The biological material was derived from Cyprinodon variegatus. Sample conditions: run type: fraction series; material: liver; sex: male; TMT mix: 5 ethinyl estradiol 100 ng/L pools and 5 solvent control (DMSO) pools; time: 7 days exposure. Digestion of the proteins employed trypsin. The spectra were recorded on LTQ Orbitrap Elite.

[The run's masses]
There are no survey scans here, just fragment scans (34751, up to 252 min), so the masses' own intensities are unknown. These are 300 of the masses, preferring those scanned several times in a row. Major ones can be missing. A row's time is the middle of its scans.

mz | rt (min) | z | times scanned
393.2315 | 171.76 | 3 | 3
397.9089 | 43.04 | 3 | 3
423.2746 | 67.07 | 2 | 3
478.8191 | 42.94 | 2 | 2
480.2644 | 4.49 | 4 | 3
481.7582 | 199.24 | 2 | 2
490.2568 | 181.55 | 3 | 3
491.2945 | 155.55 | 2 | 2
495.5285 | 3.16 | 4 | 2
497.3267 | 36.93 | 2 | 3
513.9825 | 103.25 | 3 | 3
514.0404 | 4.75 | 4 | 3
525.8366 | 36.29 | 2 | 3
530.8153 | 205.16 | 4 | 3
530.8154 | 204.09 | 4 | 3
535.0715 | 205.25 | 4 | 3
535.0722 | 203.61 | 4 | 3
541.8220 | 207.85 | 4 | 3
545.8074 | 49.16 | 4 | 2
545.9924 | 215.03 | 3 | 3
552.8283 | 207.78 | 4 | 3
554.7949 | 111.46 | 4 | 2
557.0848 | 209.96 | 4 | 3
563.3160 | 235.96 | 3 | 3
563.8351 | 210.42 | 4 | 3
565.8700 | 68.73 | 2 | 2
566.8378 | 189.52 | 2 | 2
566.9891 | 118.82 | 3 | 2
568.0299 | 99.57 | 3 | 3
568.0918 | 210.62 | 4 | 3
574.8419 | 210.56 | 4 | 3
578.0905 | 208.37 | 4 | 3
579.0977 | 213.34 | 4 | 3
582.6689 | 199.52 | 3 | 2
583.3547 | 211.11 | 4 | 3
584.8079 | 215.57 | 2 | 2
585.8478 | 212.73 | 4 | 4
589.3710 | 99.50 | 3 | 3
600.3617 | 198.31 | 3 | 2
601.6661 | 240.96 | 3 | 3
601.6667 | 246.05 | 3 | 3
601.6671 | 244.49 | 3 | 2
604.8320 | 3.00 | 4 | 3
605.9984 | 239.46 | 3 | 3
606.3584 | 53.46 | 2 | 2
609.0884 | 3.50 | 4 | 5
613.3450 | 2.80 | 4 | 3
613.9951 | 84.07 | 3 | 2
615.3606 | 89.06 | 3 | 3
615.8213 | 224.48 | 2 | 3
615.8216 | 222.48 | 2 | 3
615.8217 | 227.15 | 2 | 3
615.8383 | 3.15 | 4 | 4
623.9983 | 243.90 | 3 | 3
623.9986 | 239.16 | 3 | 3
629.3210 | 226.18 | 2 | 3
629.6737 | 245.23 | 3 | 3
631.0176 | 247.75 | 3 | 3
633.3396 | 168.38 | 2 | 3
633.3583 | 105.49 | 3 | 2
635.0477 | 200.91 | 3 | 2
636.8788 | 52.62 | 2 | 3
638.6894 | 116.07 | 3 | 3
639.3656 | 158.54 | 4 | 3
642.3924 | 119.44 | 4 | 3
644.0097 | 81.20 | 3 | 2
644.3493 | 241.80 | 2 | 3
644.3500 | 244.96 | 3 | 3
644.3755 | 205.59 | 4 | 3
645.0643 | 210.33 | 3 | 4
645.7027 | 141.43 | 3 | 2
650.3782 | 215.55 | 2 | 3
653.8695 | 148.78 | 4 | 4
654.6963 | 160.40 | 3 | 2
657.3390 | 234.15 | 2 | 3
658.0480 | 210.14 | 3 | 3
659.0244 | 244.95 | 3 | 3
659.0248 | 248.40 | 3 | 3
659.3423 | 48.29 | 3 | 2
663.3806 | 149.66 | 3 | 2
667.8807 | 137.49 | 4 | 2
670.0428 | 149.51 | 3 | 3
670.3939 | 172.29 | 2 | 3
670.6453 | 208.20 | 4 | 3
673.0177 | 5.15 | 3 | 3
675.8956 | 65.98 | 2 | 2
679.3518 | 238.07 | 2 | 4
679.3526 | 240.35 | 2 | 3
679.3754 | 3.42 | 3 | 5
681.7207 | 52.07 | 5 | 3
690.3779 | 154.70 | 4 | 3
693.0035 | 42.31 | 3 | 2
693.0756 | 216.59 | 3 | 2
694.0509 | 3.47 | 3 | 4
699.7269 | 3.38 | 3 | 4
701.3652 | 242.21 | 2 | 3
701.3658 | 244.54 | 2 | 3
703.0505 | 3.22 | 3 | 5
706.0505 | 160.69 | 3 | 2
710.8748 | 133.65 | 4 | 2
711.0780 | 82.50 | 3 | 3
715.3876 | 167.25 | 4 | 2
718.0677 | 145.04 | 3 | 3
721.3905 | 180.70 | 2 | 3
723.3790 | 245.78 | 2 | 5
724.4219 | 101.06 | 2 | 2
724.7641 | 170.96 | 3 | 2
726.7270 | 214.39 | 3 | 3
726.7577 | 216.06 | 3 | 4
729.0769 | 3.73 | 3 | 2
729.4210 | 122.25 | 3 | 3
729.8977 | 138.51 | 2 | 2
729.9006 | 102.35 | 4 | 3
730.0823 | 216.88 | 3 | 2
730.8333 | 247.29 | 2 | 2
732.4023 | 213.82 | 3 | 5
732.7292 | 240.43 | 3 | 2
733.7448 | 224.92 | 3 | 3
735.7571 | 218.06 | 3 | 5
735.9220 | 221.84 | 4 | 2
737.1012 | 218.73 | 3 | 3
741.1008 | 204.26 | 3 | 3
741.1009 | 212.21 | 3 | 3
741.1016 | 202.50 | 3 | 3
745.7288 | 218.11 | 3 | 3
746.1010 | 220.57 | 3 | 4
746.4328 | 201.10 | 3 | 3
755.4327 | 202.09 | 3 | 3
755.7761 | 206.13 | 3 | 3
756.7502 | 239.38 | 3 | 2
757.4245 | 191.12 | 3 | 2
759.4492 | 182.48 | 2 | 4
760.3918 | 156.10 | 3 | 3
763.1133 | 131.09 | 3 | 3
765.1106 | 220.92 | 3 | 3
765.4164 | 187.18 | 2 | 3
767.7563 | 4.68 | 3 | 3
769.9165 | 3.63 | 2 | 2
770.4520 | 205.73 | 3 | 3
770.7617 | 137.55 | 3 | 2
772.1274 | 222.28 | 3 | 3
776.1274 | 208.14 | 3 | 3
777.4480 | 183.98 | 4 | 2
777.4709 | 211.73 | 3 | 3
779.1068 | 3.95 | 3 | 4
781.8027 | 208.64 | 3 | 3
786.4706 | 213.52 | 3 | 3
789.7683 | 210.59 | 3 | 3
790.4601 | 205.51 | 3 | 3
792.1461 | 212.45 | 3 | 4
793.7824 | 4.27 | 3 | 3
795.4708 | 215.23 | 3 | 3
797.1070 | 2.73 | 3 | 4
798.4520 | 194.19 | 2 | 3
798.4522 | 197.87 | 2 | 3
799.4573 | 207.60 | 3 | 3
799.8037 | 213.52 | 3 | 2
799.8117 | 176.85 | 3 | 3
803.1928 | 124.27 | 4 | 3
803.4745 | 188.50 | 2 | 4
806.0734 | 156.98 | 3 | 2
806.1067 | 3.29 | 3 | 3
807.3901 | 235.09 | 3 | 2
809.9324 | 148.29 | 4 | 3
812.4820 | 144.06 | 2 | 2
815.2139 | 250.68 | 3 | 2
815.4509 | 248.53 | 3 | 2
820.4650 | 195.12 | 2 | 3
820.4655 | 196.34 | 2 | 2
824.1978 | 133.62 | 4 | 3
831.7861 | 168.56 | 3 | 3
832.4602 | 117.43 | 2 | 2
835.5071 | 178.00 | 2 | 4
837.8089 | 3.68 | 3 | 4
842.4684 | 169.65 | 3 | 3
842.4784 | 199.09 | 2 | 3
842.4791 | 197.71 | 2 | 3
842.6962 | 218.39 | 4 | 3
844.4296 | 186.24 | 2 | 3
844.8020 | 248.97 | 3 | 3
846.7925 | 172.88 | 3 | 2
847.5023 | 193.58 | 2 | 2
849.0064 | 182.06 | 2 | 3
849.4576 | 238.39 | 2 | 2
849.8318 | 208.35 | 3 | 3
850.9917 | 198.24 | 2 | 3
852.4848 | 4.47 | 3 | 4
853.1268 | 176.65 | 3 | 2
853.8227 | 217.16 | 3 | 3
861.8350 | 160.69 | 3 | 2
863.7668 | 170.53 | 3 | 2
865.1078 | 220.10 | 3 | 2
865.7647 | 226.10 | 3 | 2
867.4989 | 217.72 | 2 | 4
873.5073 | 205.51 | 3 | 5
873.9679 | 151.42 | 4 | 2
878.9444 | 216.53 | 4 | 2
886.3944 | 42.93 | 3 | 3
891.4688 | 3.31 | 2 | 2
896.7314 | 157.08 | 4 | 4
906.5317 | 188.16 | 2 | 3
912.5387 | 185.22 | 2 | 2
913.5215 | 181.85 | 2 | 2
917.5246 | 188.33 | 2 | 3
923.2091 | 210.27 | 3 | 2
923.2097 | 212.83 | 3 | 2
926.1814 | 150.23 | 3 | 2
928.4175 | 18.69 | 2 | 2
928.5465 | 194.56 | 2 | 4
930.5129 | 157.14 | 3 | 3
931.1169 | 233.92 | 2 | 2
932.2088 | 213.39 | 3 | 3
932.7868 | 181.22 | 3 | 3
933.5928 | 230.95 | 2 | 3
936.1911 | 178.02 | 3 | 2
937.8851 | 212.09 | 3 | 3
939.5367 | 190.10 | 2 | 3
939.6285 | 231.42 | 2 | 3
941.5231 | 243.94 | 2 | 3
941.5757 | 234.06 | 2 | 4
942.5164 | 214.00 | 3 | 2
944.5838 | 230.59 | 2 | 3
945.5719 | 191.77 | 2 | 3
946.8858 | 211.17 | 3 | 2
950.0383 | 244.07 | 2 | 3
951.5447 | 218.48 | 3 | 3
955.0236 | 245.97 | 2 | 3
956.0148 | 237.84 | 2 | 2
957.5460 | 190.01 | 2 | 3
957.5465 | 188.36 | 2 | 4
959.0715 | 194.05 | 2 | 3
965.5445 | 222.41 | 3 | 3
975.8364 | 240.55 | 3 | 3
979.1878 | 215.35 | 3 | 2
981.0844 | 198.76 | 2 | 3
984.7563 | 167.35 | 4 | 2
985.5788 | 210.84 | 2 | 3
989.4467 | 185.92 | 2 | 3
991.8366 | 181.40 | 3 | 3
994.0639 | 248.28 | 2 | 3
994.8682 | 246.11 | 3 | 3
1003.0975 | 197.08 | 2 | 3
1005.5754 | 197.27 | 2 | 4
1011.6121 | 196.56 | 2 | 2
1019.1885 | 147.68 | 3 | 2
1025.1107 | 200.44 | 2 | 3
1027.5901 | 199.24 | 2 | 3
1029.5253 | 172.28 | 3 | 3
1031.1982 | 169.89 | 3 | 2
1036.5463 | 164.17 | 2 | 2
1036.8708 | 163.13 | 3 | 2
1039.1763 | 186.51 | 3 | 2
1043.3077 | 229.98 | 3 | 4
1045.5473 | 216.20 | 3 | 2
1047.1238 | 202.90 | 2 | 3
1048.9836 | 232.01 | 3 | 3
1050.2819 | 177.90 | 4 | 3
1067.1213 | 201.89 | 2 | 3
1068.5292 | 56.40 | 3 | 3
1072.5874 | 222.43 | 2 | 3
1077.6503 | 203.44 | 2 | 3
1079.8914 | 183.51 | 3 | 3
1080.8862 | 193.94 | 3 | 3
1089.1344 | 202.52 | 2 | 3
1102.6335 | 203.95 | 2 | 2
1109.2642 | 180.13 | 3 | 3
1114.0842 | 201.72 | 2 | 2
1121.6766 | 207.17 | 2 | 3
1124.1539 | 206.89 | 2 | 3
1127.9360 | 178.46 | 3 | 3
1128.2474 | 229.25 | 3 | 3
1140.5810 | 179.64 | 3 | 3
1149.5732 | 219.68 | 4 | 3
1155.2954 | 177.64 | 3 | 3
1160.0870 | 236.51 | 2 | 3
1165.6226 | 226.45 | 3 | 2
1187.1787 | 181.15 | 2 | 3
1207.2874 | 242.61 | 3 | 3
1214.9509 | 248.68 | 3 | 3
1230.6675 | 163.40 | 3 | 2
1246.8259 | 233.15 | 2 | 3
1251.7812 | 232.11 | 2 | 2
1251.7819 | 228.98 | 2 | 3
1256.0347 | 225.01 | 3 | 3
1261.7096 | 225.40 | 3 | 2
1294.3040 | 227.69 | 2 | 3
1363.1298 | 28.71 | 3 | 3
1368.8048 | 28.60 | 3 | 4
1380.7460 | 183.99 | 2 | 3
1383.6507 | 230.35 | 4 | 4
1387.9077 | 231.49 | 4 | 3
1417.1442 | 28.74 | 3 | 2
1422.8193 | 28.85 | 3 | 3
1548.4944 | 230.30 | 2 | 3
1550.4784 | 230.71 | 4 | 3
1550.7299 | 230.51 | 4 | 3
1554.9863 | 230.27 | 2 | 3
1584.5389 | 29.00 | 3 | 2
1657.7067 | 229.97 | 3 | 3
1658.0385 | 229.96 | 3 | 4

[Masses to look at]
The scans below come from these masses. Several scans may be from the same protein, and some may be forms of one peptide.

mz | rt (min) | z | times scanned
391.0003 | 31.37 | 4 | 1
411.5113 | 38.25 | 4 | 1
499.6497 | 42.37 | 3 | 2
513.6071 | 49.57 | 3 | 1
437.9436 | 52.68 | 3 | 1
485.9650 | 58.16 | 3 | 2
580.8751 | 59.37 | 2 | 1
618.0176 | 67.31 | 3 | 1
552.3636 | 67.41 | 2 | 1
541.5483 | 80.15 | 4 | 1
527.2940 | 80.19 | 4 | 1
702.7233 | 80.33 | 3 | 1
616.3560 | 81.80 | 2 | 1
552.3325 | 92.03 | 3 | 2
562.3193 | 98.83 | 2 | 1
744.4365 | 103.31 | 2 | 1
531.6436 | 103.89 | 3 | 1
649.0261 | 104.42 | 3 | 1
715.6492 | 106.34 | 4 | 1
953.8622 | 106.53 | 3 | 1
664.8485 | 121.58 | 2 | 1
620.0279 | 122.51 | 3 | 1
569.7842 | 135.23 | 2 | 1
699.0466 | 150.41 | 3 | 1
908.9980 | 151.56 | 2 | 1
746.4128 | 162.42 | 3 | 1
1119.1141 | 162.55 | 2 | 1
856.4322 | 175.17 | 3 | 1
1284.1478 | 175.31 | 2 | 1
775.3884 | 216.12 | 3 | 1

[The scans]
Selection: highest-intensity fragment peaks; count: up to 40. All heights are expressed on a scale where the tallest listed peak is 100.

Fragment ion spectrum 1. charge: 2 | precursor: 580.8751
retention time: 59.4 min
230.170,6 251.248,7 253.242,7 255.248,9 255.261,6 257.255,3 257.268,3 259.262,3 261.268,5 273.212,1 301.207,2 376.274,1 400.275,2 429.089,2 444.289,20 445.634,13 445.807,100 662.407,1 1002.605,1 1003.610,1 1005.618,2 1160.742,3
Fragment matches: 376.274 [y1]; 662.407 [y4]; 301.207 [b1]; 400.275 [b2]; 273.212 [a1]; 1160.742 [parent]; 230.170 [whole tag]
Peptide: [TMT6plex]-AVVGQTK[TMT6plex]
Certainty: 0.70
From: inositol-polyphosphate 5-phosphatase (A0A3Q2GPZ3), if the peptide is right

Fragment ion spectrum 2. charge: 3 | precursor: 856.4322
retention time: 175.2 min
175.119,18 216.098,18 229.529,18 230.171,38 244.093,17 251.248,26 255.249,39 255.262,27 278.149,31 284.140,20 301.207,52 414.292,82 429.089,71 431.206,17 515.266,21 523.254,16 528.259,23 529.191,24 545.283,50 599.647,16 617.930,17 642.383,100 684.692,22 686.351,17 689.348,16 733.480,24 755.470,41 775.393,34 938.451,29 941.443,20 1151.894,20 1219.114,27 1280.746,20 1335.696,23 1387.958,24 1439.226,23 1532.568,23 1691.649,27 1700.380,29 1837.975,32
Fragment matches: 175.119 [y1]; 545.283 [y4]; 775.393 [y6]; 938.451 [y7]; 301.207 [b1]; 414.292 [b2]; 642.383 [b4]; 755.470 [b5]; 431.206 [y3-17]; 528.259 [y4-17]; 230.171 [whole tag]
Peptide: [TMT6plex]-ALPMLTSQDNEVTYMVPWSR
Certainty: 0.90
From: Nipsnap homolog 3A (C. elegans) (A0A3Q2DSA3)

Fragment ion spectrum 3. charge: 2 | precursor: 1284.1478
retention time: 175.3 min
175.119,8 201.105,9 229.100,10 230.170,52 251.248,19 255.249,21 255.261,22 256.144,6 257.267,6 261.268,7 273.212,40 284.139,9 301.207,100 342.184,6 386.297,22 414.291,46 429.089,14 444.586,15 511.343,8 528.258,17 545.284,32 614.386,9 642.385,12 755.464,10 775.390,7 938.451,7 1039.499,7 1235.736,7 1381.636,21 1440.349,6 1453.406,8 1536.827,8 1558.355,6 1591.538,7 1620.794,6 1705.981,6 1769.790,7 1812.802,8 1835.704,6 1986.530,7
Same neutral mass as scan 2, at another charge and at about the same time. The peaks in common include that scan's b1, b2, b4, b5, y1, y4, y6 and y7.
Fragment matches: 175.119 [y1]; 545.284 [y4]; 775.390 [y6]; 938.451 [y7]; 1039.499 [y8]; 1381.636 [y11]; 1812.802 [y15]; 301.207 [b1]; 414.291 [b2]; 511.343 [b3]; 642.385 [b4]; 755.464 [b5]; 528.258 [y4-17]; 273.212 [a1]; 386.297 [a2]; 614.386 [a4]; 201.105 [int(PM-28)]; 229.100 [int(PM)]; 256.144 [int(PW-28)]; 284.139 [int(PW)]; 342.184 [int(LPM)]; 230.170 [whole tag]
Peptide: [TMT6plex]-ALPMLTSQDNEVTYMVPWSR
Certainty: 0.99
From: Nipsnap homolog 3A (C. elegans) (A0A3Q2DSA3)

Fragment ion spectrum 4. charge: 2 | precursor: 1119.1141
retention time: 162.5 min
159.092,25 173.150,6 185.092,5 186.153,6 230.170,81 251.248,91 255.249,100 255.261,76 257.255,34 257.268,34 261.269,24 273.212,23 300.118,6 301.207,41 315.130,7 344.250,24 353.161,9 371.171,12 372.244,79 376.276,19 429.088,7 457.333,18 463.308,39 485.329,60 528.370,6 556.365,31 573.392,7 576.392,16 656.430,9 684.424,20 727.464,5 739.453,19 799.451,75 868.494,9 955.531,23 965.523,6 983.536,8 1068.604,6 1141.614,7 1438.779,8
Fragment matches: 376.276 [y1]; 463.308 [y2]; 576.392 [y3]; 739.453 [y4]; 868.494 [y5]; 955.531 [y6]; 1438.779 [y10]; 301.207 [b1]; 372.244 [b2]; 485.329 [b3]; 556.365 [b4]; 684.424 [b5]; 799.451 [b6]; 983.536 [b8]; 965.523 [b8-18]; 273.212 [a1]; 344.250 [a2]; 457.333 [a3]; 528.370 [a4]; 656.430 [a5]; 185.092 [int(PS)]; 300.118 [int(DPS)]; 315.130 [int(AQD)]; 353.161 [int(PSW-18)]; 371.171 [int(PSW)]; 159.092 [Imm-W]; 230.170 [whole tag]
Peptide: [TMT6plex]-AALAQDPSWISEYISK[TMT6plex]
Certainty: 0.99
From: Nipsnap homolog 3A (C. elegans) (A0A3Q2DSA3)

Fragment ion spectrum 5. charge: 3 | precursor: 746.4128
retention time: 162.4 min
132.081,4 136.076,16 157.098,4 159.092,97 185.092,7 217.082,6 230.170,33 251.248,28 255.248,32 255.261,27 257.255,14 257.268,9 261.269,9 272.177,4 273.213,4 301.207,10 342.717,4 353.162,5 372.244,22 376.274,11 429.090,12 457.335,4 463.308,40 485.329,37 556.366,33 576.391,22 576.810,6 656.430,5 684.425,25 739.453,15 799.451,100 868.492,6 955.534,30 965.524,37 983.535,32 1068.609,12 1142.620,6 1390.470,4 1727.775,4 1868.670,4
The same neutral mass as scan 4, at another charge and at about the same time. The peaks in common include that scan's b6, b8, y1, y2, y3, y4, y5 and y6.
Fragment matches: 376.274 [y1]; 463.308 [y2]; 576.391 [y3]; 739.453 [y4]; 868.492 [y5]; 955.534 [y6]; 1068.609 [y7]; 301.207 [b1]; 372.244 [b2]; 485.329 [b3]; 556.366 [b4]; 684.425 [b5]; 799.451 [b6]; 983.535 [b8]; 965.524 [b8-18]; 273.213 [a1]; 457.335 [a3]; 656.430 [a5]; 157.098 [int(PS-28)]; 185.092 [int(PS)]; 217.082 [int(SE)]; 136.076 [Imm-Y]; 159.092 [Imm-W]; 230.170 [whole tag]
Peptide: [TMT6plex]-AALAQDPSWISEYISK[TMT6plex]
Certainty: 0.99
From: Nipsnap homolog 3A (C. elegans) (A0A3Q2DSA3)

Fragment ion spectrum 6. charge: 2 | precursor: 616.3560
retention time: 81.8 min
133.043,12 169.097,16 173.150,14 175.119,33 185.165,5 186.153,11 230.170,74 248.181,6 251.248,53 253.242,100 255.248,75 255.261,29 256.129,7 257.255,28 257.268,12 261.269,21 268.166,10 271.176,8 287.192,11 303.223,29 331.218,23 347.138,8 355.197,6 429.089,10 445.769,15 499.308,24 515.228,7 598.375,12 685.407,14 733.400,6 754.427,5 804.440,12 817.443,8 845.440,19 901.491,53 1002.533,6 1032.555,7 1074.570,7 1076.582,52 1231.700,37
Fragment matches: 175.119 [y1]; 733.400 [y6]; 804.440 [y7]; 901.491 [y8]; 331.218 [b1]; 499.308 [b3]; 598.375 [b4]; 685.407 [b5]; 845.440 [b6]; 271.176 [y2-17]; 303.223 [a1]; 817.443 [a6]; 1231.700 [parent]; 268.166 [int(PAV)]; 347.138 [int(VSC[Carbamidomethyl])]; 355.197 [int(PAVS)]; 515.228 [int(PAVSC[Carbamidomethyl])]; 133.043 [Imm-C(cam)]; 230.170 [whole tag]
Peptide: [TMT6plex]-TPAVSC[Carbamidomethyl]VIR
Certainty: 0.99
From: Phosphoglucomutase 1 (A0A3Q2CA10)

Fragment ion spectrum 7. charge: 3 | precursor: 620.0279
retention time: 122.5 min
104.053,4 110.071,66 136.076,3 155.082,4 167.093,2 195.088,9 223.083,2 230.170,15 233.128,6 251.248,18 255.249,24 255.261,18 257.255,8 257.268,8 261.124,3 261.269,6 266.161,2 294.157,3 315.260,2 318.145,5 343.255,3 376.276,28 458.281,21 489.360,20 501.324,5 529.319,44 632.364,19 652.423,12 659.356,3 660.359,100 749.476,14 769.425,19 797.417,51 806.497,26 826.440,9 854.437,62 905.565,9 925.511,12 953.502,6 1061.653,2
Fragment matches: 376.276 [y1]; 489.360 [y2]; 652.423 [y3]; 749.476 [y4]; 806.497 [y5]; 905.565 [y6]; 1061.653 [y8]; 343.255 [b1]; 458.281 [b2]; 529.319 [b3]; 660.359 [b4]; 797.417 [b5]; 854.437 [b6]; 953.502 [b7]; 315.260 [a1]; 501.324 [a3]; 632.364 [a4]; 769.425 [a5]; 826.440 [a6]; 925.511 [a7]; 155.082 [int(GP)]; 167.093 [int(HG-28)]; 195.088 [int(HG)]; 233.128 [int(PY-28)]; 261.124 [int(PY)]; 294.157 [int(HGV)]; 318.145 [int(GPY)]; 104.053 [Imm-M]; 110.071 [Imm-H]; 136.076 [Imm-Y]; 230.170 [whole tag]
Peptide: [TMT6plex]-LDAMHGVVGPYIK[TMT6plex]
Certainty: 0.99
From: Phosphoglucomutase 1 (A0A3Q2CA10)

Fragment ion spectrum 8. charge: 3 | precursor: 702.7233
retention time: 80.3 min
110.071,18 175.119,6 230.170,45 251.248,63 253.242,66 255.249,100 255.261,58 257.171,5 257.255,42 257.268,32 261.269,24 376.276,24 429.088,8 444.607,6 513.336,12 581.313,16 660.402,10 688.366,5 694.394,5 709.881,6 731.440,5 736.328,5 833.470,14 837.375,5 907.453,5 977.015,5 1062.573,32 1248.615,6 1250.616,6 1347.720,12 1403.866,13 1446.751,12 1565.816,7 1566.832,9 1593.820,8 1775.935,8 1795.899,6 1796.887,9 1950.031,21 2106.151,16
Fragment matches: 376.276 [y1]; 513.336 [y2]; 257.171 [y2(2+)]; 660.402 [y3]; 731.440 [y4]; 1775.935 [y13]; 581.313 [b3]; 694.394 [b4]; 1062.573 [b7]; 688.366 [b10(2+)]; 1446.751 [b11]; 1593.820 [b12]; 833.470 [b5-17]; 2106.151 [parent]; 110.071 [Imm-H]; 230.170 [whole tag]
Peptide: [TMT6plex]-TYSIRPDQNAAFHK[TMT6plex]
Certainty: 0.99
From: Nipsnap homolog 3A (C. elegans) (A0A3Q2DSA3)

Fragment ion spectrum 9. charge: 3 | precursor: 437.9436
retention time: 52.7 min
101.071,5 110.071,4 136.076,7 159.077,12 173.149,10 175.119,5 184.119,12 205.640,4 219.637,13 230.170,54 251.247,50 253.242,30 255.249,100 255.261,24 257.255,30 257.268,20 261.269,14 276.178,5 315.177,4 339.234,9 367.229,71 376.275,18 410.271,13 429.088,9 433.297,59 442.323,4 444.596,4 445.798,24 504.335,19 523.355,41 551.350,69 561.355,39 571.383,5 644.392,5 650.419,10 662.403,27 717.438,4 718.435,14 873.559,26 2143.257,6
Fragment matches: 376.275 [y1]; 433.297 [y2]; 504.335 [y3]; 561.355 [y4]; 662.403 [y5]; 367.229 [b1]; 184.119 [b1(2+)]; 219.637 [b2(2+)]; 551.350 [b3]; 276.178 [b3(2+)]; 650.419 [b4]; 644.392 [y5-18]; 339.234 [a1]; 410.271 [a2]; 523.355 [a3]; 159.077 [int(TG)]; 110.071 [Imm-H]; 230.170 [whole tag]
Peptide: [TMT6plex]-HALVTGAGK[TMT6plex]
Certainty: 0.99
From: Dicarbonyl/L-xylulose reductase (A0A3Q2CP59)

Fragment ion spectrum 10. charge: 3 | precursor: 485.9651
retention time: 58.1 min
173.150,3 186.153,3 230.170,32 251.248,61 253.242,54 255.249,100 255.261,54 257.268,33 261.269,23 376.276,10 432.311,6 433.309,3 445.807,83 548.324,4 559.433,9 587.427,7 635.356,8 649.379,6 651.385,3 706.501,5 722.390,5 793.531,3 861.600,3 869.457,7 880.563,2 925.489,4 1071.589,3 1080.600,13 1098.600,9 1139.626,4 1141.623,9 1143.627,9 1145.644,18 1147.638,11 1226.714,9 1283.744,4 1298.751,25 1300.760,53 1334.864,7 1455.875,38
Fragment matches: 376.276 [y1]; 548.324 [y3]; 635.356 [y4]; 722.390 [y5]; 869.457 [y6]; 587.427 [b1]; 1080.600 [b6]; 559.433 [a1]; 706.501 [a2]; 793.531 [a3]; 1455.875 [parent]; 230.170 [whole tag]
Peptide: [TMT6plex]-K[TMT6plex]FSSGDK[TMT6plex]
Certainty: 0.90
From: Phosphoglucomutase 1 (A0A3Q2CA10)

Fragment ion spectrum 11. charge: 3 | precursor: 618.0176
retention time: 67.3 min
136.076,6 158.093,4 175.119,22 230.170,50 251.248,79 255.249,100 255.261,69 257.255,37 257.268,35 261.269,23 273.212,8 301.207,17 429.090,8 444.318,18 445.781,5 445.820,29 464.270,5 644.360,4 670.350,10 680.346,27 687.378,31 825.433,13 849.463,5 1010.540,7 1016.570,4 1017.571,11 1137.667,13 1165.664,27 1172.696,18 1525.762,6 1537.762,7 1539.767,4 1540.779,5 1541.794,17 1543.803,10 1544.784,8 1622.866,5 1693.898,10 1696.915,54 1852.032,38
Fragment matches: 175.119 [y1]; 687.378 [y7]; 1172.696 [y9]; 644.360 [y10(2+)]; 301.207 [b1]; 464.270 [b2]; 680.346 [b4]; 1165.664 [b6]; 158.093 [y1-17]; 670.350 [y7-17]; 273.212 [a1]; 1137.667 [a6]; 1852.032 [parent]; 136.076 [Imm-Y]; 230.170 [whole tag]
Peptide: [TMT6plex]-AYTDQK[TMT6plex]PGTSGLR
Certainty: 0.99
From: Phosphoglucomutase 1 (A0A3Q2CA10)

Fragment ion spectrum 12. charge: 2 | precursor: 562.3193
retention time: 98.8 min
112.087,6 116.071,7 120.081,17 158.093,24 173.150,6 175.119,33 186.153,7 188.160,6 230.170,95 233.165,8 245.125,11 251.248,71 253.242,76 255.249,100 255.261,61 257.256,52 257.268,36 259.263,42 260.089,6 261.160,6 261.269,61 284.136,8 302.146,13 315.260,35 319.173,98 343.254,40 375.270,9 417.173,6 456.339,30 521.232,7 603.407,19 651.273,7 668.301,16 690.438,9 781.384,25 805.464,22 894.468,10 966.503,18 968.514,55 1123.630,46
Fragment matches: 175.119 [y1]; 319.173 [y3]; 521.232 [y5]; 668.301 [y6]; 781.384 [y7]; 343.254 [b1]; 456.339 [b2]; 603.407 [b3]; 690.438 [b4]; 805.464 [b5]; 158.093 [y1-17]; 245.125 [y2-17]; 302.146 [y3-17]; 417.173 [y4-17]; 651.273 [y6-17]; 315.260 [a1]; 1123.630 [parent]; 260.089 [int(SDG)]; 112.087 [Imm-R-17]; 120.081 [Imm-F]; 230.170 [whole tag]
Peptide: [TMT6plex]-IIFSDGSR
Certainty: 0.99
From: Phosphoglucomutase 1 (A0A3Q2CA10)

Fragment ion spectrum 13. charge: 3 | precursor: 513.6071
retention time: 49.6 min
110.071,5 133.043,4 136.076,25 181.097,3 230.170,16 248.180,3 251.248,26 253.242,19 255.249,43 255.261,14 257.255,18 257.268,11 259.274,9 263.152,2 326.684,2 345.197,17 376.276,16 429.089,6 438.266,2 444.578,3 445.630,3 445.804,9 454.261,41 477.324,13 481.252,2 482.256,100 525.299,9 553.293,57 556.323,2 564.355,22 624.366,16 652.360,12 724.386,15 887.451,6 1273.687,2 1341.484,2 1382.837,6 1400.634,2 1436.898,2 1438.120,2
Fragment matches: 376.276 [y1]; 477.324 [y2]; 564.355 [y3]; 724.386 [y4]; 887.451 [y5]; 345.197 [b1]; 482.256 [b2]; 553.293 [b3]; 652.360 [b4]; 326.684 [b4(2+)]; 454.261 [a2]; 525.299 [a3]; 624.366 [a4]; 110.071 [Imm-H]; 133.043 [Imm-C(cam)]; 136.076 [Imm-Y]; 230.170 [whole tag]
Peptide: [TMT6plex]-DHAVYC[Carbamidomethyl]STK[TMT6plex]
Certainty: 0.99
From: Dicarbonyl/L-xylulose reductase (A0A3Q2CP59)

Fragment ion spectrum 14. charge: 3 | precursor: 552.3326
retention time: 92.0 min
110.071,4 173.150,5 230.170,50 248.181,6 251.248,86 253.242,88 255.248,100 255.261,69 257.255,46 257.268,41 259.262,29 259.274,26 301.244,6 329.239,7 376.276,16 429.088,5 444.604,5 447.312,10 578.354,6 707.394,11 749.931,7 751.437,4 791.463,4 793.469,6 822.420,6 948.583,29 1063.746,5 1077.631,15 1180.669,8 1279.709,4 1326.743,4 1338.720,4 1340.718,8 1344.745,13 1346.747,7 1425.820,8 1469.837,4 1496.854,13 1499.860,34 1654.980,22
Fragment matches: 376.276 [y1]; 447.312 [y2]; 578.354 [y3]; 707.394 [y4]; 822.420 [y5]; 1326.743 [y7]; 329.239 [b1]; 948.583 [b4]; 1077.631 [b5]; 1279.709 [b7]; 301.244 [a1]; 1654.980 [parent]; 230.170 [whole tag]
Peptide: [TMT6plex]-VK[TMT6plex]FDEMAK[TMT6plex]
Certainty: 0.90
From: High mobility group protein B2 (A0A3Q2DWK4)

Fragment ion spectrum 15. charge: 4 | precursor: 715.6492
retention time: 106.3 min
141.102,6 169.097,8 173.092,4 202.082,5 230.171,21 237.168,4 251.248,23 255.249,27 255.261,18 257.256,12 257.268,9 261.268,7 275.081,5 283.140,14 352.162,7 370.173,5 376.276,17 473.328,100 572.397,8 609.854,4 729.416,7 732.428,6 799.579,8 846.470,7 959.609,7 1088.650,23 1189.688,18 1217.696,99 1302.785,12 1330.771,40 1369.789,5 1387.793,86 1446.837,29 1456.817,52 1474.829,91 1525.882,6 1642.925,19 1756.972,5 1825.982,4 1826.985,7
Fragment matches: 376.276 [y1]; 473.328 [y2]; 237.168 [y2(2+)]; 572.397 [y3]; 732.428 [y4]; 846.470 [y5]; 799.579 [b3]; 959.609 [b4]; 1088.650 [b5]; 1217.696 [b6]; 1330.771 [b7]; 1387.793 [b8]; 1474.829 [b9]; 1642.925 [b11]; 1756.972 [b12]; 1369.789 [b8-18]; 1456.817 [b9-18]; 1825.982 [b13-18]; 1826.985 [b13-17]; 1302.785 [a7]; 1446.837 [a9]; 141.102 [int(PA-28)]; 169.097 [int(PA)]; 202.082 [int(NS)]; 275.081 [int(NC[Carbamidomethyl])]; 283.140 [int(PAN)]; 370.173 [int(SPAN)]; 230.171 [whole tag]
Peptide: [TMT6plex]-K[TMT6plex]IVC[Carbamidomethyl]EELGSPANSAVNC[Carbamidomethyl]VPK[TMT6plex]
Certainty: 0.99
From: Phosphoglucomutase 1 (A0A3Q2CA10)

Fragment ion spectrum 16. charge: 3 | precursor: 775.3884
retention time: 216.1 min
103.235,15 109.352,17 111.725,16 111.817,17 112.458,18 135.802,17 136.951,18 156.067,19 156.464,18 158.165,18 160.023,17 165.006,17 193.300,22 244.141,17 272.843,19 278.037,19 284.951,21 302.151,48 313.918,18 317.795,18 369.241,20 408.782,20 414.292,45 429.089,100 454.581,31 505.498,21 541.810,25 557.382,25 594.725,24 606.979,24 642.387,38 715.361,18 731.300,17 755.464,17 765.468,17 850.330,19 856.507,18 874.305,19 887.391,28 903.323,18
Compared with scan 2, the neutral mass is about 243.13 Da lighter. Recurring here: that scan's b2, b4 and b5. Moved by the same mass: that scan's y4 to 302.151 (y2 here).
Fragment matches: 302.151 [y2]; 414.292 [b2]; 642.387 [b4]; 755.464 [b5]; 856.507 [b6]
Peptide: [TMT6plex]-ALPMLTSQDNEVTYMVPW
Certainty: 0.80
From: Nipsnap homolog 3A (C. elegans) (A0A3Q2DSA3), if the peptide is right

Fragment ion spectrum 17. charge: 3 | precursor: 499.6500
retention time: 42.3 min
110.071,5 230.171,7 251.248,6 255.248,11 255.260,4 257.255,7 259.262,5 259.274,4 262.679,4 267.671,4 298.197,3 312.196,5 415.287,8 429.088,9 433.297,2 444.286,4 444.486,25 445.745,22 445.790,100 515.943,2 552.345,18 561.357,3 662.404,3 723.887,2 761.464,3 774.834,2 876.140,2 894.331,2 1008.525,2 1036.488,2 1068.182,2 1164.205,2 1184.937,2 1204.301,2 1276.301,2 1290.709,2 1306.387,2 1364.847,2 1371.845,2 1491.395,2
Relative to scan 9, this peptide measures about 185.12 Da heavier. Shared peaks include scan 9's y2, y4 and y5. Moved by the same mass, divided by the ion's charge: that scan's b1 to 552.345 (b3 here), b2(2+) to 312.196 (b4(2+) here).
Fragment matches: 433.297 [y2]; 561.357 [y4]; 662.404 [y5]; 761.464 [y6]; 415.287 [b2]; 552.345 [b3]; 312.196 [b4(2+)]; 267.671 [b3-18(2+)]; 110.071 [Imm-H]; 230.171 [whole tag]
Peptide: GK[TMT6plex]HALVTGAGK[TMT6plex]
Certainty: 0.99
From: Dicarbonyl/L-xylulose reductase (A0A3Q2CP59)

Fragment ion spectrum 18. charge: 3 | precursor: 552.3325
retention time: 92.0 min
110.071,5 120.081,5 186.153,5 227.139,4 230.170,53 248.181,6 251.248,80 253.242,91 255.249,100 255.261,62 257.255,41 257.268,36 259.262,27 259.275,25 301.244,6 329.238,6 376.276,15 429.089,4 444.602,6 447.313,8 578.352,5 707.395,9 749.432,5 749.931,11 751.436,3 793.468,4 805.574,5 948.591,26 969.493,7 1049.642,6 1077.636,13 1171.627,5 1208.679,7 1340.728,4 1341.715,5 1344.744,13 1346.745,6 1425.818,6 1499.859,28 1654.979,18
The same precursor as scan 14 and at about the same time. Recurring here: that scan's b1, b4, b5, y1, y2, y3 and y4.
Fragment matches: 376.276 [y1]; 447.313 [y2]; 578.352 [y3]; 707.395 [y4]; 969.493 [y6]; 329.238 [b1]; 948.591 [b4]; 1077.636 [b5]; 1208.679 [b6]; 301.244 [a1]; 805.574 [a3]; 1049.642 [a5]; 1654.979 [parent]; 120.081 [Imm-F]; 230.170 [whole tag]
Peptide: [TMT6plex]-VK[TMT6plex]FDEMAK[TMT6plex]
Certainty: 0.90
From: High mobility group protein B2 (A0A3Q2DWK4)

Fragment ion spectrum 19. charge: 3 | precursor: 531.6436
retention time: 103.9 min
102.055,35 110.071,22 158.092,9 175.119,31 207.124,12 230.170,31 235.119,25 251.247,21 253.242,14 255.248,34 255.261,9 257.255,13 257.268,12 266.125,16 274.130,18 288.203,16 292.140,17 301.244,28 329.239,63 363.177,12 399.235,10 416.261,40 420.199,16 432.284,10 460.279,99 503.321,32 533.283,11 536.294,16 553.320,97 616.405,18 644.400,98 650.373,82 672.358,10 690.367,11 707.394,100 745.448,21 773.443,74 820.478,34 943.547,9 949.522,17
Fragment matches: 175.119 [y1]; 288.203 [y2]; 416.261 [y3]; 553.320 [y4]; 650.373 [y5]; 707.394 [y6]; 820.478 [y7]; 949.522 [y8]; 329.239 [b1]; 460.279 [b2]; 644.400 [b4]; 773.443 [b5]; 943.547 [b7]; 158.092 [y1-17]; 399.235 [y3-17]; 536.294 [y4-17]; 690.367 [y6-17]; 301.244 [a1]; 432.284 [a2]; 503.321 [a3]; 616.405 [a4]; 745.448 [a5]; 207.124 [int(PH-28)]; 235.119 [int(PH)]; 266.125 [int(HQ)]; 292.140 [int(GPH)]; 363.177 [int(PHQ)]; 420.199 [int(GPHQ)]; 102.055 [Imm-E]; 110.071 [Imm-H]; 230.170 [whole tag]
Peptide: [TMT6plex]-VMALELGPHQIR
Certainty: 0.99
From: Dicarbonyl/L-xylulose reductase (A0A3Q2CP59)

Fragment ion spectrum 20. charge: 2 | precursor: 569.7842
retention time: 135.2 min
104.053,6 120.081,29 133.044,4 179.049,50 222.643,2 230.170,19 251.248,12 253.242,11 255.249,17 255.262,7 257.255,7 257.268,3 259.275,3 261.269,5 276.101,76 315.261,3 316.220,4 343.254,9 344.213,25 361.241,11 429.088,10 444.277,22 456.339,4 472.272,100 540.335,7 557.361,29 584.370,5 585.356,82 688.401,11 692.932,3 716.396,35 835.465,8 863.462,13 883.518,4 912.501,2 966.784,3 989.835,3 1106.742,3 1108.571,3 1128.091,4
Fragment matches: 179.049 [y1]; 276.101 [y2]; 344.213 [b1]; 472.272 [b2]; 585.356 [b3]; 716.396 [b4]; 863.462 [b5]; 316.220 [a1]; 444.277 [a2]; 557.361 [a3]; 688.401 [a4]; 835.465 [a5]; 104.053 [Imm-M]; 120.081 [Imm-F]; 133.044 [Imm-C(cam)]; 230.170 [whole tag]
Peptide: [TMT6plex]-NQLMFPC[Carbamidomethyl]
Certainty: 0.98
From: Nipsnap homolog 3A (C. elegans) (A0A3Q2DSA3)

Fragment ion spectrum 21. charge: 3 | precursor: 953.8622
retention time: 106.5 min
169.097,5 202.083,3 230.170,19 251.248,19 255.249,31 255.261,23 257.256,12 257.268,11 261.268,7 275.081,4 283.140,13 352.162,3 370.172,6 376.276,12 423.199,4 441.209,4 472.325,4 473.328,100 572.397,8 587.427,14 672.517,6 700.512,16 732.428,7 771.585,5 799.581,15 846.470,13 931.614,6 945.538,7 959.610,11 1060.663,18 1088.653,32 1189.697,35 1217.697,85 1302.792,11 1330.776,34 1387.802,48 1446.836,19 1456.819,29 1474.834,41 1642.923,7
Same neutral mass as scan 15, in a different charge state and at about the same time. Shared peaks include that scan's b8, b9, b11, y1, y2, y3, y4 and y5.
Fragment matches: 376.276 [y1]; 473.328 [y2]; 572.397 [y3]; 732.428 [y4]; 846.470 [y5]; 945.538 [y6]; 587.427 [b1]; 700.512 [b2]; 799.581 [b3]; 959.610 [b4]; 1088.653 [b5]; 1217.697 [b6]; 1330.776 [b7]; 1387.802 [b8]; 1474.834 [b9]; 1642.923 [b11]; 1456.819 [b9-18]; 672.517 [a2]; 771.585 [a3]; 931.614 [a4]; 1060.663 [a5]; 1189.697 [a6]; 1302.792 [a7]; 1446.836 [a9]; 169.097 [int(PA)]; 202.083 [int(NS)]; 275.081 [int(NC[Carbamidomethyl])]; 283.140 [int(PAN)]; 370.172 [int(SPAN)]; 441.209 [int(PANSA)]; 230.170 [whole tag]
Peptide: [TMT6plex]-K[TMT6plex]IVC[Carbamidomethyl]EELGSPANSAVNC[Carbamidomethyl]VPK[TMT6plex]
Certainty: 0.99
From: Phosphoglucomutase 1 (A0A3Q2CA10)

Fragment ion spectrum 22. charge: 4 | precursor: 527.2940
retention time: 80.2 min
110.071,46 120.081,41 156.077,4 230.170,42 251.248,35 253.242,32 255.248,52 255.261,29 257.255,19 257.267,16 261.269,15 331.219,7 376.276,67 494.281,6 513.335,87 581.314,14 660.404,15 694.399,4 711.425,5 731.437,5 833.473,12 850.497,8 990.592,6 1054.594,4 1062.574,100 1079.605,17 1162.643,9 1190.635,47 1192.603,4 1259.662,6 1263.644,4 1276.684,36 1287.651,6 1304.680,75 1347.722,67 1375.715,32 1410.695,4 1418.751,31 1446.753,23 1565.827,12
The same neutral mass as scan 8, at another charge and at about the same time. Shared peaks include scan 8's b3, b4, b7, b11, y1, y2, y3 and y4.
Fragment matches: 376.276 [y1]; 513.335 [y2]; 660.404 [y3]; 731.437 [y4]; 331.219 [b1]; 494.281 [b2]; 581.314 [b3]; 694.399 [b4]; 850.497 [b5]; 1062.574 [b7]; 1190.635 [b8]; 1304.680 [b9]; 1375.715 [b10]; 1446.753 [b11]; 833.473 [b5-17]; 1287.651 [b9-17]; 1162.643 [a8]; 1276.684 [a9]; 1347.722 [a10]; 1418.751 [a11]; 110.071 [Imm-H]; 120.081 [Imm-F]; 230.170 [whole tag]
Peptide: [TMT6plex]-TYSIRPDQNAAFHK[TMT6plex]
Certainty: 0.99
From: Nipsnap homolog 3A (C. elegans) (A0A3Q2DSA3)

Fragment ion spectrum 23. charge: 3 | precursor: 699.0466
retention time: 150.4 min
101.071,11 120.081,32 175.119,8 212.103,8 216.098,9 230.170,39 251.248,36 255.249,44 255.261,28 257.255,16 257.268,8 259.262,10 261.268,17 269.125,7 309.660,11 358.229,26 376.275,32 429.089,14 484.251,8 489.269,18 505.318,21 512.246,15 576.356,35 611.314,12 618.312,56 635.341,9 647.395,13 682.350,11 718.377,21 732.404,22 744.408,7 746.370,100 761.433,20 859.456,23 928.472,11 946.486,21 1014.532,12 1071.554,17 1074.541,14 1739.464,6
Fragment matches: 376.275 [y1]; 505.318 [y2]; 576.356 [y3]; 647.395 [y4]; 761.433 [y5]; 358.229 [b1]; 489.269 [b2]; 618.312 [b3]; 746.370 [b4]; 859.456 [b5]; 946.486 [b6]; 1074.541 [b7]; 744.408 [y5-17]; 928.472 [b6-18]; 718.377 [a4]; 216.098 [int(SQ)]; 101.071 [Imm-Q]; 120.081 [Imm-F]; 230.170 [whole tag]
Peptide: [TMT6plex]-QMEQISQFLNAAEK[TMT6plex]
Certainty: 0.99
From: Transgelin (A0A3Q2E978)

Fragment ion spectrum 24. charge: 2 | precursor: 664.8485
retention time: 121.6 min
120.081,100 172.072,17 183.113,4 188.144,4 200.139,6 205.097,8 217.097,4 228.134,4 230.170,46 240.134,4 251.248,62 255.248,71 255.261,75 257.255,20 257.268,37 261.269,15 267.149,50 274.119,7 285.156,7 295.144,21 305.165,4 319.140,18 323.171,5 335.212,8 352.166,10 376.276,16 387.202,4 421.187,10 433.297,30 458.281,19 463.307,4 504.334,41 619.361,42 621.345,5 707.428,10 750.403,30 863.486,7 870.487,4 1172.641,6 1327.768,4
Fragment matches: 376.276 [y1]; 433.297 [y2]; 504.334 [y3]; 619.361 [y4]; 750.403 [y5]; 863.486 [y6]; 295.144 [b2]; 352.166 [b3]; 267.149 [a2]; 172.072 [int(GN)]; 200.139 [int(NL-28)]; 205.097 [int(FG)]; 228.134 [int(NL)]; 285.156 [int(GNL)]; 319.140 [int(FGN)]; 120.081 [Imm-F]; 230.170 [whole tag]
Peptide: FFGNLMDAGK[TMT6plex]
Certainty: 0.99
From: Phosphoglucomutase 1 (A0A3Q2CA10)

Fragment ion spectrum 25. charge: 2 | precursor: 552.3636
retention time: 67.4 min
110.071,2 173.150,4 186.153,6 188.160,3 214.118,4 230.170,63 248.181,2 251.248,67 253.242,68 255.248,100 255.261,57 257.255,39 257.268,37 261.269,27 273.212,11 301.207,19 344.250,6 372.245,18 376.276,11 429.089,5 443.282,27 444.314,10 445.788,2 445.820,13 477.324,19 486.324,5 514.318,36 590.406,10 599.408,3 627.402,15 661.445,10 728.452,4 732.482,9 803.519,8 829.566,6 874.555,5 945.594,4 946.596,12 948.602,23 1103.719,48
Fragment matches: 376.276 [y1]; 477.324 [y2]; 590.406 [y3]; 661.445 [y4]; 732.482 [y5]; 803.519 [y6]; 301.207 [b1]; 372.245 [b2]; 443.282 [b3]; 514.318 [b4]; 627.402 [b5]; 728.452 [b6]; 273.212 [a1]; 344.250 [a2]; 486.324 [a4]; 599.408 [a5]; 1103.719 [parent]; 214.118 [int(AAA)]; 230.170 [whole tag]
Peptide: [TMT6plex]-AAAAITK[TMT6plex]
Certainty: 0.99
From: Tropomodulin 2 (A0A3Q2E431)

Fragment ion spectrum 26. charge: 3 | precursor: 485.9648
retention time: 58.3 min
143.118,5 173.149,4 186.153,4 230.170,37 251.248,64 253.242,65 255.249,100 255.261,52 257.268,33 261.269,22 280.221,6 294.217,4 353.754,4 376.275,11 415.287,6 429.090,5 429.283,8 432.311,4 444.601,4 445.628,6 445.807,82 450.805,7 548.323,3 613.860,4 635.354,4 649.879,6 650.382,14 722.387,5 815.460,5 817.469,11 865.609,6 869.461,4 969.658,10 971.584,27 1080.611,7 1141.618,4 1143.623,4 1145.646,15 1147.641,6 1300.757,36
The same precursor as scan 10 and at about the same time. Shared peaks include scan 10's b6, y1, y3, y4, y5 and y6.
Fragment matches: 376.275 [y1]; 548.323 [y3]; 635.354 [y4]; 722.387 [y5]; 869.461 [y6]; 294.217 [b1(2+)]; 1080.611 [b6]; 230.170 [whole tag]
Peptide: [TMT6plex]-K[TMT6plex]FSSGDK[TMT6plex]
Certainty: 0.90
From: Phosphoglucomutase 1 (A0A3Q2CA10)

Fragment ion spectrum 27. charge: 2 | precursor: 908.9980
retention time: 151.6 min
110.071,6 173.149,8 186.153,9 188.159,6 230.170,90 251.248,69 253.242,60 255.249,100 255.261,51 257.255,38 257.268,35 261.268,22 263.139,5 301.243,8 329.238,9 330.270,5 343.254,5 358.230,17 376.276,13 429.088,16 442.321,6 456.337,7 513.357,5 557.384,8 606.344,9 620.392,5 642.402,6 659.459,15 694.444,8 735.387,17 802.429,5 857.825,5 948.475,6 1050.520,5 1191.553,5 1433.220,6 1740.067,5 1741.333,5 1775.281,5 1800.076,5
Fragment matches: 263.139 [y2]; 620.392 [y3]; 358.230 [b1]; 606.344 [b3]; 735.387 [b4]; 1050.520 [b7]; 230.170 [whole tag]
Peptide: [TMT6plex]-QTFEVDTFK[TMT6plex]PF
Certainty: 0.75
From: Phosphoglucomutase 1 (A0A3Q2CA10), if the peptide is right

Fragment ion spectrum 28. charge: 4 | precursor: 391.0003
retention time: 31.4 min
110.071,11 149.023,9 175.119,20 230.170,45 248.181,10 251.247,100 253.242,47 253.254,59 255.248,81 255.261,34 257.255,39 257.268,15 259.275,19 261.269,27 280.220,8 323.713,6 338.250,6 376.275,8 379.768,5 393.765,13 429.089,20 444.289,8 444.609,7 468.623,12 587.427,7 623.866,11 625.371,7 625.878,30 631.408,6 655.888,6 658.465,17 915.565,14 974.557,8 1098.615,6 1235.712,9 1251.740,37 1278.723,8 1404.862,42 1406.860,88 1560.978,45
Fragment matches: 175.119 [y1]; 323.713 [y3(2+)]; 974.557 [y6]; 587.427 [b1]; 658.465 [b2]; 393.765 [b3(2+)]; 915.565 [b4]; 1560.978 [parent]; 230.170 [whole tag]
Peptide: [TMT6plex]-K[TMT6plex]AQENK[TMT6plex]R
Certainty: 0.80
From: Transgelin (A0A3Q2E978), if the peptide is right

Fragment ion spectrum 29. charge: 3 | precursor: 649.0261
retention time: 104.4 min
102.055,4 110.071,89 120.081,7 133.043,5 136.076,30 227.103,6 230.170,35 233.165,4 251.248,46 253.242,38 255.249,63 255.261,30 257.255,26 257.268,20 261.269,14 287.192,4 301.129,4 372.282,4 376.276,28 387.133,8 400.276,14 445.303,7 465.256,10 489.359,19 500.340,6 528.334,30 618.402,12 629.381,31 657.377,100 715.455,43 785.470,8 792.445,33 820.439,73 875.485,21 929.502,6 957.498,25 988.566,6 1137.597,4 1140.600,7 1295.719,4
Fragment matches: 376.276 [y1]; 489.359 [y2]; 618.402 [y3]; 715.455 [y4]; 875.485 [y5]; 988.566 [y6]; 287.192 [b1]; 400.276 [b2]; 528.334 [b3]; 657.377 [b4]; 820.439 [b5]; 957.498 [b6]; 372.282 [a2]; 500.340 [a3]; 629.381 [a4]; 792.445 [a5]; 929.502 [a6]; 227.103 [int(PE)]; 301.129 [int(YH)]; 387.133 [int(C[Carbamidomethyl]PE)]; 102.055 [Imm-E]; 110.071 [Imm-H]; 133.043 [Imm-C(cam)]; 136.076 [Imm-Y]; 230.170 [whole tag]
Peptide: [TMT6plex]-GLQEYHIC[Carbamidomethyl]PELK[TMT6plex]
Certainty: 0.99
From: Phosphoglucomutase 1 (A0A3Q2CA10)

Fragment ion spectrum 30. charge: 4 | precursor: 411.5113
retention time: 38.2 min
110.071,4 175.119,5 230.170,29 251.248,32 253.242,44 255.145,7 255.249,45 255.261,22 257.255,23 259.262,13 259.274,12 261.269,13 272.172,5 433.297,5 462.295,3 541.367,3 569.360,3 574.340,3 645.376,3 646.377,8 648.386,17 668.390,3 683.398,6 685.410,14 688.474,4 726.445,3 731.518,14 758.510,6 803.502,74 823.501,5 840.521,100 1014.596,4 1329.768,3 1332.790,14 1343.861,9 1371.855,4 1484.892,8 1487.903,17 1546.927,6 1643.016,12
Fragment matches: 175.119 [y1]; 272.172 [y2]; 840.521 [y5]; 688.474 [b2]; 803.502 [b3]; 1014.596 [b5]; 1371.855 [b6]; 255.145 [y2-17]; 726.445 [y4-17]; 823.501 [y5-17]; 1343.861 [a6]; 1643.016 [parent]; 569.360 [int(PNK[TMT6plex])]; 230.170 [whole tag]
Peptide: [TMT6plex]-TK[TMT6plex]DPNK[TMT6plex]PR
Certainty: 0.99
From: High mobility group protein B2 (A0A3Q2DWK4)

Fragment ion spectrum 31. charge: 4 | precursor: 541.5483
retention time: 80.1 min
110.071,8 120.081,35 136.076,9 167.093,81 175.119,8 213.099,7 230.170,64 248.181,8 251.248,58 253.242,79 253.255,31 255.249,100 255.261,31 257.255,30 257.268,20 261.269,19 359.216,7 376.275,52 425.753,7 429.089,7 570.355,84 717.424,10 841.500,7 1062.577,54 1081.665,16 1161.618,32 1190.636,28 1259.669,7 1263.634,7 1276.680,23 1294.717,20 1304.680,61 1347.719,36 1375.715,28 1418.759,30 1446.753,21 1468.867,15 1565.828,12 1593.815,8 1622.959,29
Compared with scan 8, this peptide measures about 57.02 Da heavier. The peaks in common include scan 8's b7, b11, b12 and y1. Shifted by that mass: that scan's y2 to 570.355, y3 to 717.424.
Fragment matches: 376.275 [y1]; 570.355 [y2]; 717.424 [y3]; 359.216 [y3(2+)]; 425.753 [b5(2+)]; 1062.577 [b7]; 1190.636 [b8]; 1304.680 [b9]; 1375.715 [b10]; 1446.753 [b11]; 1593.815 [b12]; 1565.828 [y11-17]; 1276.680 [a9]; 1347.719 [a10]; 1418.759 [a11]; 110.071 [Imm-H]; 120.081 [Imm-F]; 136.076 [Imm-Y]; 230.170 [whole tag]
Peptide: [TMT6plex]-TYSIRPDQNAAFH[Carbamidomethyl]K[TMT6plex]
Certainty: 0.90
From: Nipsnap homolog 3A (C. elegans) (A0A3Q2DSA3)

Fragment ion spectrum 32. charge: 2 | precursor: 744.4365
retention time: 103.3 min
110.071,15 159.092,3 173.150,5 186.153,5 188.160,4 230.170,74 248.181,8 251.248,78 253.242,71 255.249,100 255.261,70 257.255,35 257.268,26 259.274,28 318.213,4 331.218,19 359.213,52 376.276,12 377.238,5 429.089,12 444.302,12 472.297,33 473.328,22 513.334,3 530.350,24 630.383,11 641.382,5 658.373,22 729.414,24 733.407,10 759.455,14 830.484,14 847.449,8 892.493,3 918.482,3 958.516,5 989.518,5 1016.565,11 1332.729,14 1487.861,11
Fragment matches: 376.276 [y1]; 473.328 [y2]; 530.350 [y3]; 759.455 [y5]; 1016.565 [y7]; 359.213 [b1]; 472.297 [b2]; 658.373 [b3]; 729.414 [b4]; 958.516 [b6]; 641.382 [y4-17]; 331.218 [a1]; 444.302 [a2]; 630.383 [a3]; 1487.861 [parent]; 159.092 [Imm-W]; 230.170 [whole tag]
Peptide: [TMT6plex]-ELWATQGPK[TMT6plex]
Certainty: 0.99
From: High mobility group protein B2 (A0A3Q2DWK4)

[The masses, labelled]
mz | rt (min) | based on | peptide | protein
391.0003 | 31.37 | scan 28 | [TMT6plex]-K[TMT6plex]AQENK[TMT6plex]R (uncertain) | Transgelin (A0A3Q2E978), if the peptide is right
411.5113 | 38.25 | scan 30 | [TMT6plex]-TK[TMT6plex]DPNK[TMT6plex]PR | High mobility group protein B2 (A0A3Q2DWK4)
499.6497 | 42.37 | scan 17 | GK[TMT6plex]HALVTGAGK[TMT6plex] | Dicarbonyl/L-xylulose reductase (A0A3Q2CP59)
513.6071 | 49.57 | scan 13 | [TMT6plex]-DHAVYC[Carbamidomethyl]STK[TMT6plex] | Dicarbonyl/L-xylulose reductase (A0A3Q2CP59)
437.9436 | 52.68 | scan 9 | [TMT6plex]-HALVTGAGK[TMT6plex] | Dicarbonyl/L-xylulose reductase (A0A3Q2CP59)
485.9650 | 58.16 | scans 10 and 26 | [TMT6plex]-K[TMT6plex]FSSGDK[TMT6plex] | Phosphoglucomutase 1 (A0A3Q2CA10)
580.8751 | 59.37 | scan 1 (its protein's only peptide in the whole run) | [TMT6plex]-AVVGQTK[TMT6plex] (uncertain) | inositol-polyphosphate 5-phosphatase (A0A3Q2GPZ3), if the peptide is right (rests on one peptide)
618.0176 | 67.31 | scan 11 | [TMT6plex]-AYTDQK[TMT6plex]PGTSGLR | Phosphoglucomutase 1 (A0A3Q2CA10)
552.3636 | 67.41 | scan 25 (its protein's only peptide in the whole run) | [TMT6plex]-AAAAITK[TMT6plex] | Tropomodulin 2 (A0A3Q2E431) (rests on one peptide)
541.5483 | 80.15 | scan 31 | [TMT6plex]-TYSIRPDQNAAFH[Carbamidomethyl]K[TMT6plex] | Nipsnap homolog 3A (C. elegans) (A0A3Q2DSA3)
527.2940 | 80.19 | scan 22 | [TMT6plex]-TYSIRPDQNAAFHK[TMT6plex] | Nipsnap homolog 3A (C. elegans) (A0A3Q2DSA3)
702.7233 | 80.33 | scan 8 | [TMT6plex]-TYSIRPDQNAAFHK[TMT6plex] | Nipsnap homolog 3A (C. elegans) (A0A3Q2DSA3)
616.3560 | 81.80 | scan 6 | [TMT6plex]-TPAVSC[Carbamidomethyl]VIR | Phosphoglucomutase 1 (A0A3Q2CA10)
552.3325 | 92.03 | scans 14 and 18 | [TMT6plex]-VK[TMT6plex]FDEMAK[TMT6plex] | High mobility group protein B2 (A0A3Q2DWK4)
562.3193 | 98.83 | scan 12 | [TMT6plex]-IIFSDGSR | Phosphoglucomutase 1 (A0A3Q2CA10)
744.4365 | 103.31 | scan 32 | [TMT6plex]-ELWATQGPK[TMT6plex] | High mobility group protein B2 (A0A3Q2DWK4)
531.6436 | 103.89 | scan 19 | [TMT6plex]-VMALELGPHQIR | Dicarbonyl/L-xylulose reductase (A0A3Q2CP59)
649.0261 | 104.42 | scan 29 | [TMT6plex]-GLQEYHIC[Carbamidomethyl]PELK[TMT6plex] | Phosphoglucomutase 1 (A0A3Q2CA10)
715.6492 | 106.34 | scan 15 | [TMT6plex]-K[TMT6plex]IVC[Carbamidomethyl]EELGSPANSAVNC[Carbamidomethyl]VPK[TMT6plex] | Phosphoglucomutase 1 (A0A3Q2CA10)
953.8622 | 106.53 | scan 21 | [TMT6plex]-K[TMT6plex]IVC[Carbamidomethyl]EELGSPANSAVNC[Carbamidomethyl]VPK[TMT6plex] | Phosphoglucomutase 1 (A0A3Q2CA10)
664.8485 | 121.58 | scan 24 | FFGNLMDAGK[TMT6plex] | Phosphoglucomutase 1 (A0A3Q2CA10)
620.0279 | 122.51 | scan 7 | [TMT6plex]-LDAMHGVVGPYIK[TMT6plex] | Phosphoglucomutase 1 (A0A3Q2CA10)
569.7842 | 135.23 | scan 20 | [TMT6plex]-NQLMFPC[Carbamidomethyl] | Nipsnap homolog 3A (C. elegans) (A0A3Q2DSA3)
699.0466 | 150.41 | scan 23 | [TMT6plex]-QMEQISQFLNAAEK[TMT6plex] | Transgelin (A0A3Q2E978)
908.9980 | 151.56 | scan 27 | [TMT6plex]-QTFEVDTFK[TMT6plex]PF (uncertain) | Phosphoglucomutase 1 (A0A3Q2CA10), if the peptide is right
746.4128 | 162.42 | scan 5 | [TMT6plex]-AALAQDPSWISEYISK[TMT6plex] | Nipsnap homolog 3A (C. elegans) (A0A3Q2DSA3)
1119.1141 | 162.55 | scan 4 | [TMT6plex]-AALAQDPSWISEYISK[TMT6plex] | Nipsnap homolog 3A (C. elegans) (A0A3Q2DSA3)
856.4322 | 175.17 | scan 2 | [TMT6plex]-ALPMLTSQDNEVTYMVPWSR | Nipsnap homolog 3A (C. elegans) (A0A3Q2DSA3)
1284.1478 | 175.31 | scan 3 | [TMT6plex]-ALPMLTSQDNEVTYMVPWSR | Nipsnap homolog 3A (C. elegans) (A0A3Q2DSA3)
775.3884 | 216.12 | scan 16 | [TMT6plex]-ALPMLTSQDNEVTYMVPW (uncertain) | Nipsnap homolog 3A (C. elegans) (A0A3Q2DSA3), if the peptide is right

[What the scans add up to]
- Scans 2, 3, 4, 5, 8, 20, 22 and 31: 4 peptides of Nipsnap homolog 3A (C. elegans) (A0A3Q2DSA3). These scans cover residues 44-57, 103-138 and 238-244 of its 250 residues. Scan 16 may belong here too.
- Scans 6, 7, 10, 11, 12, 15, 21, 24, 26 and 29: 8 peptides of Phosphoglucomutase 1 (A0A3Q2CA10). These scans cover residues 11-23, 96-104, 153-164, 221-253, 360-369, 457-463 and 491-498 of its 561 residues. Scan 27 may belong here too.
- Scans 9, 13, 17 and 19: 4 peptides of Dicarbonyl/L-xylulose reductase (A0A3Q2CP59). These scans cover residues 7-17, 145-153 and 162-173 of its 244 residues.
- Scans 14, 18, 30 and 32: 3 peptides of High mobility group protein B2 (A0A3Q2DWK4). These scans cover residues 2-9, 57-64 and 131-139 of its 213 residues.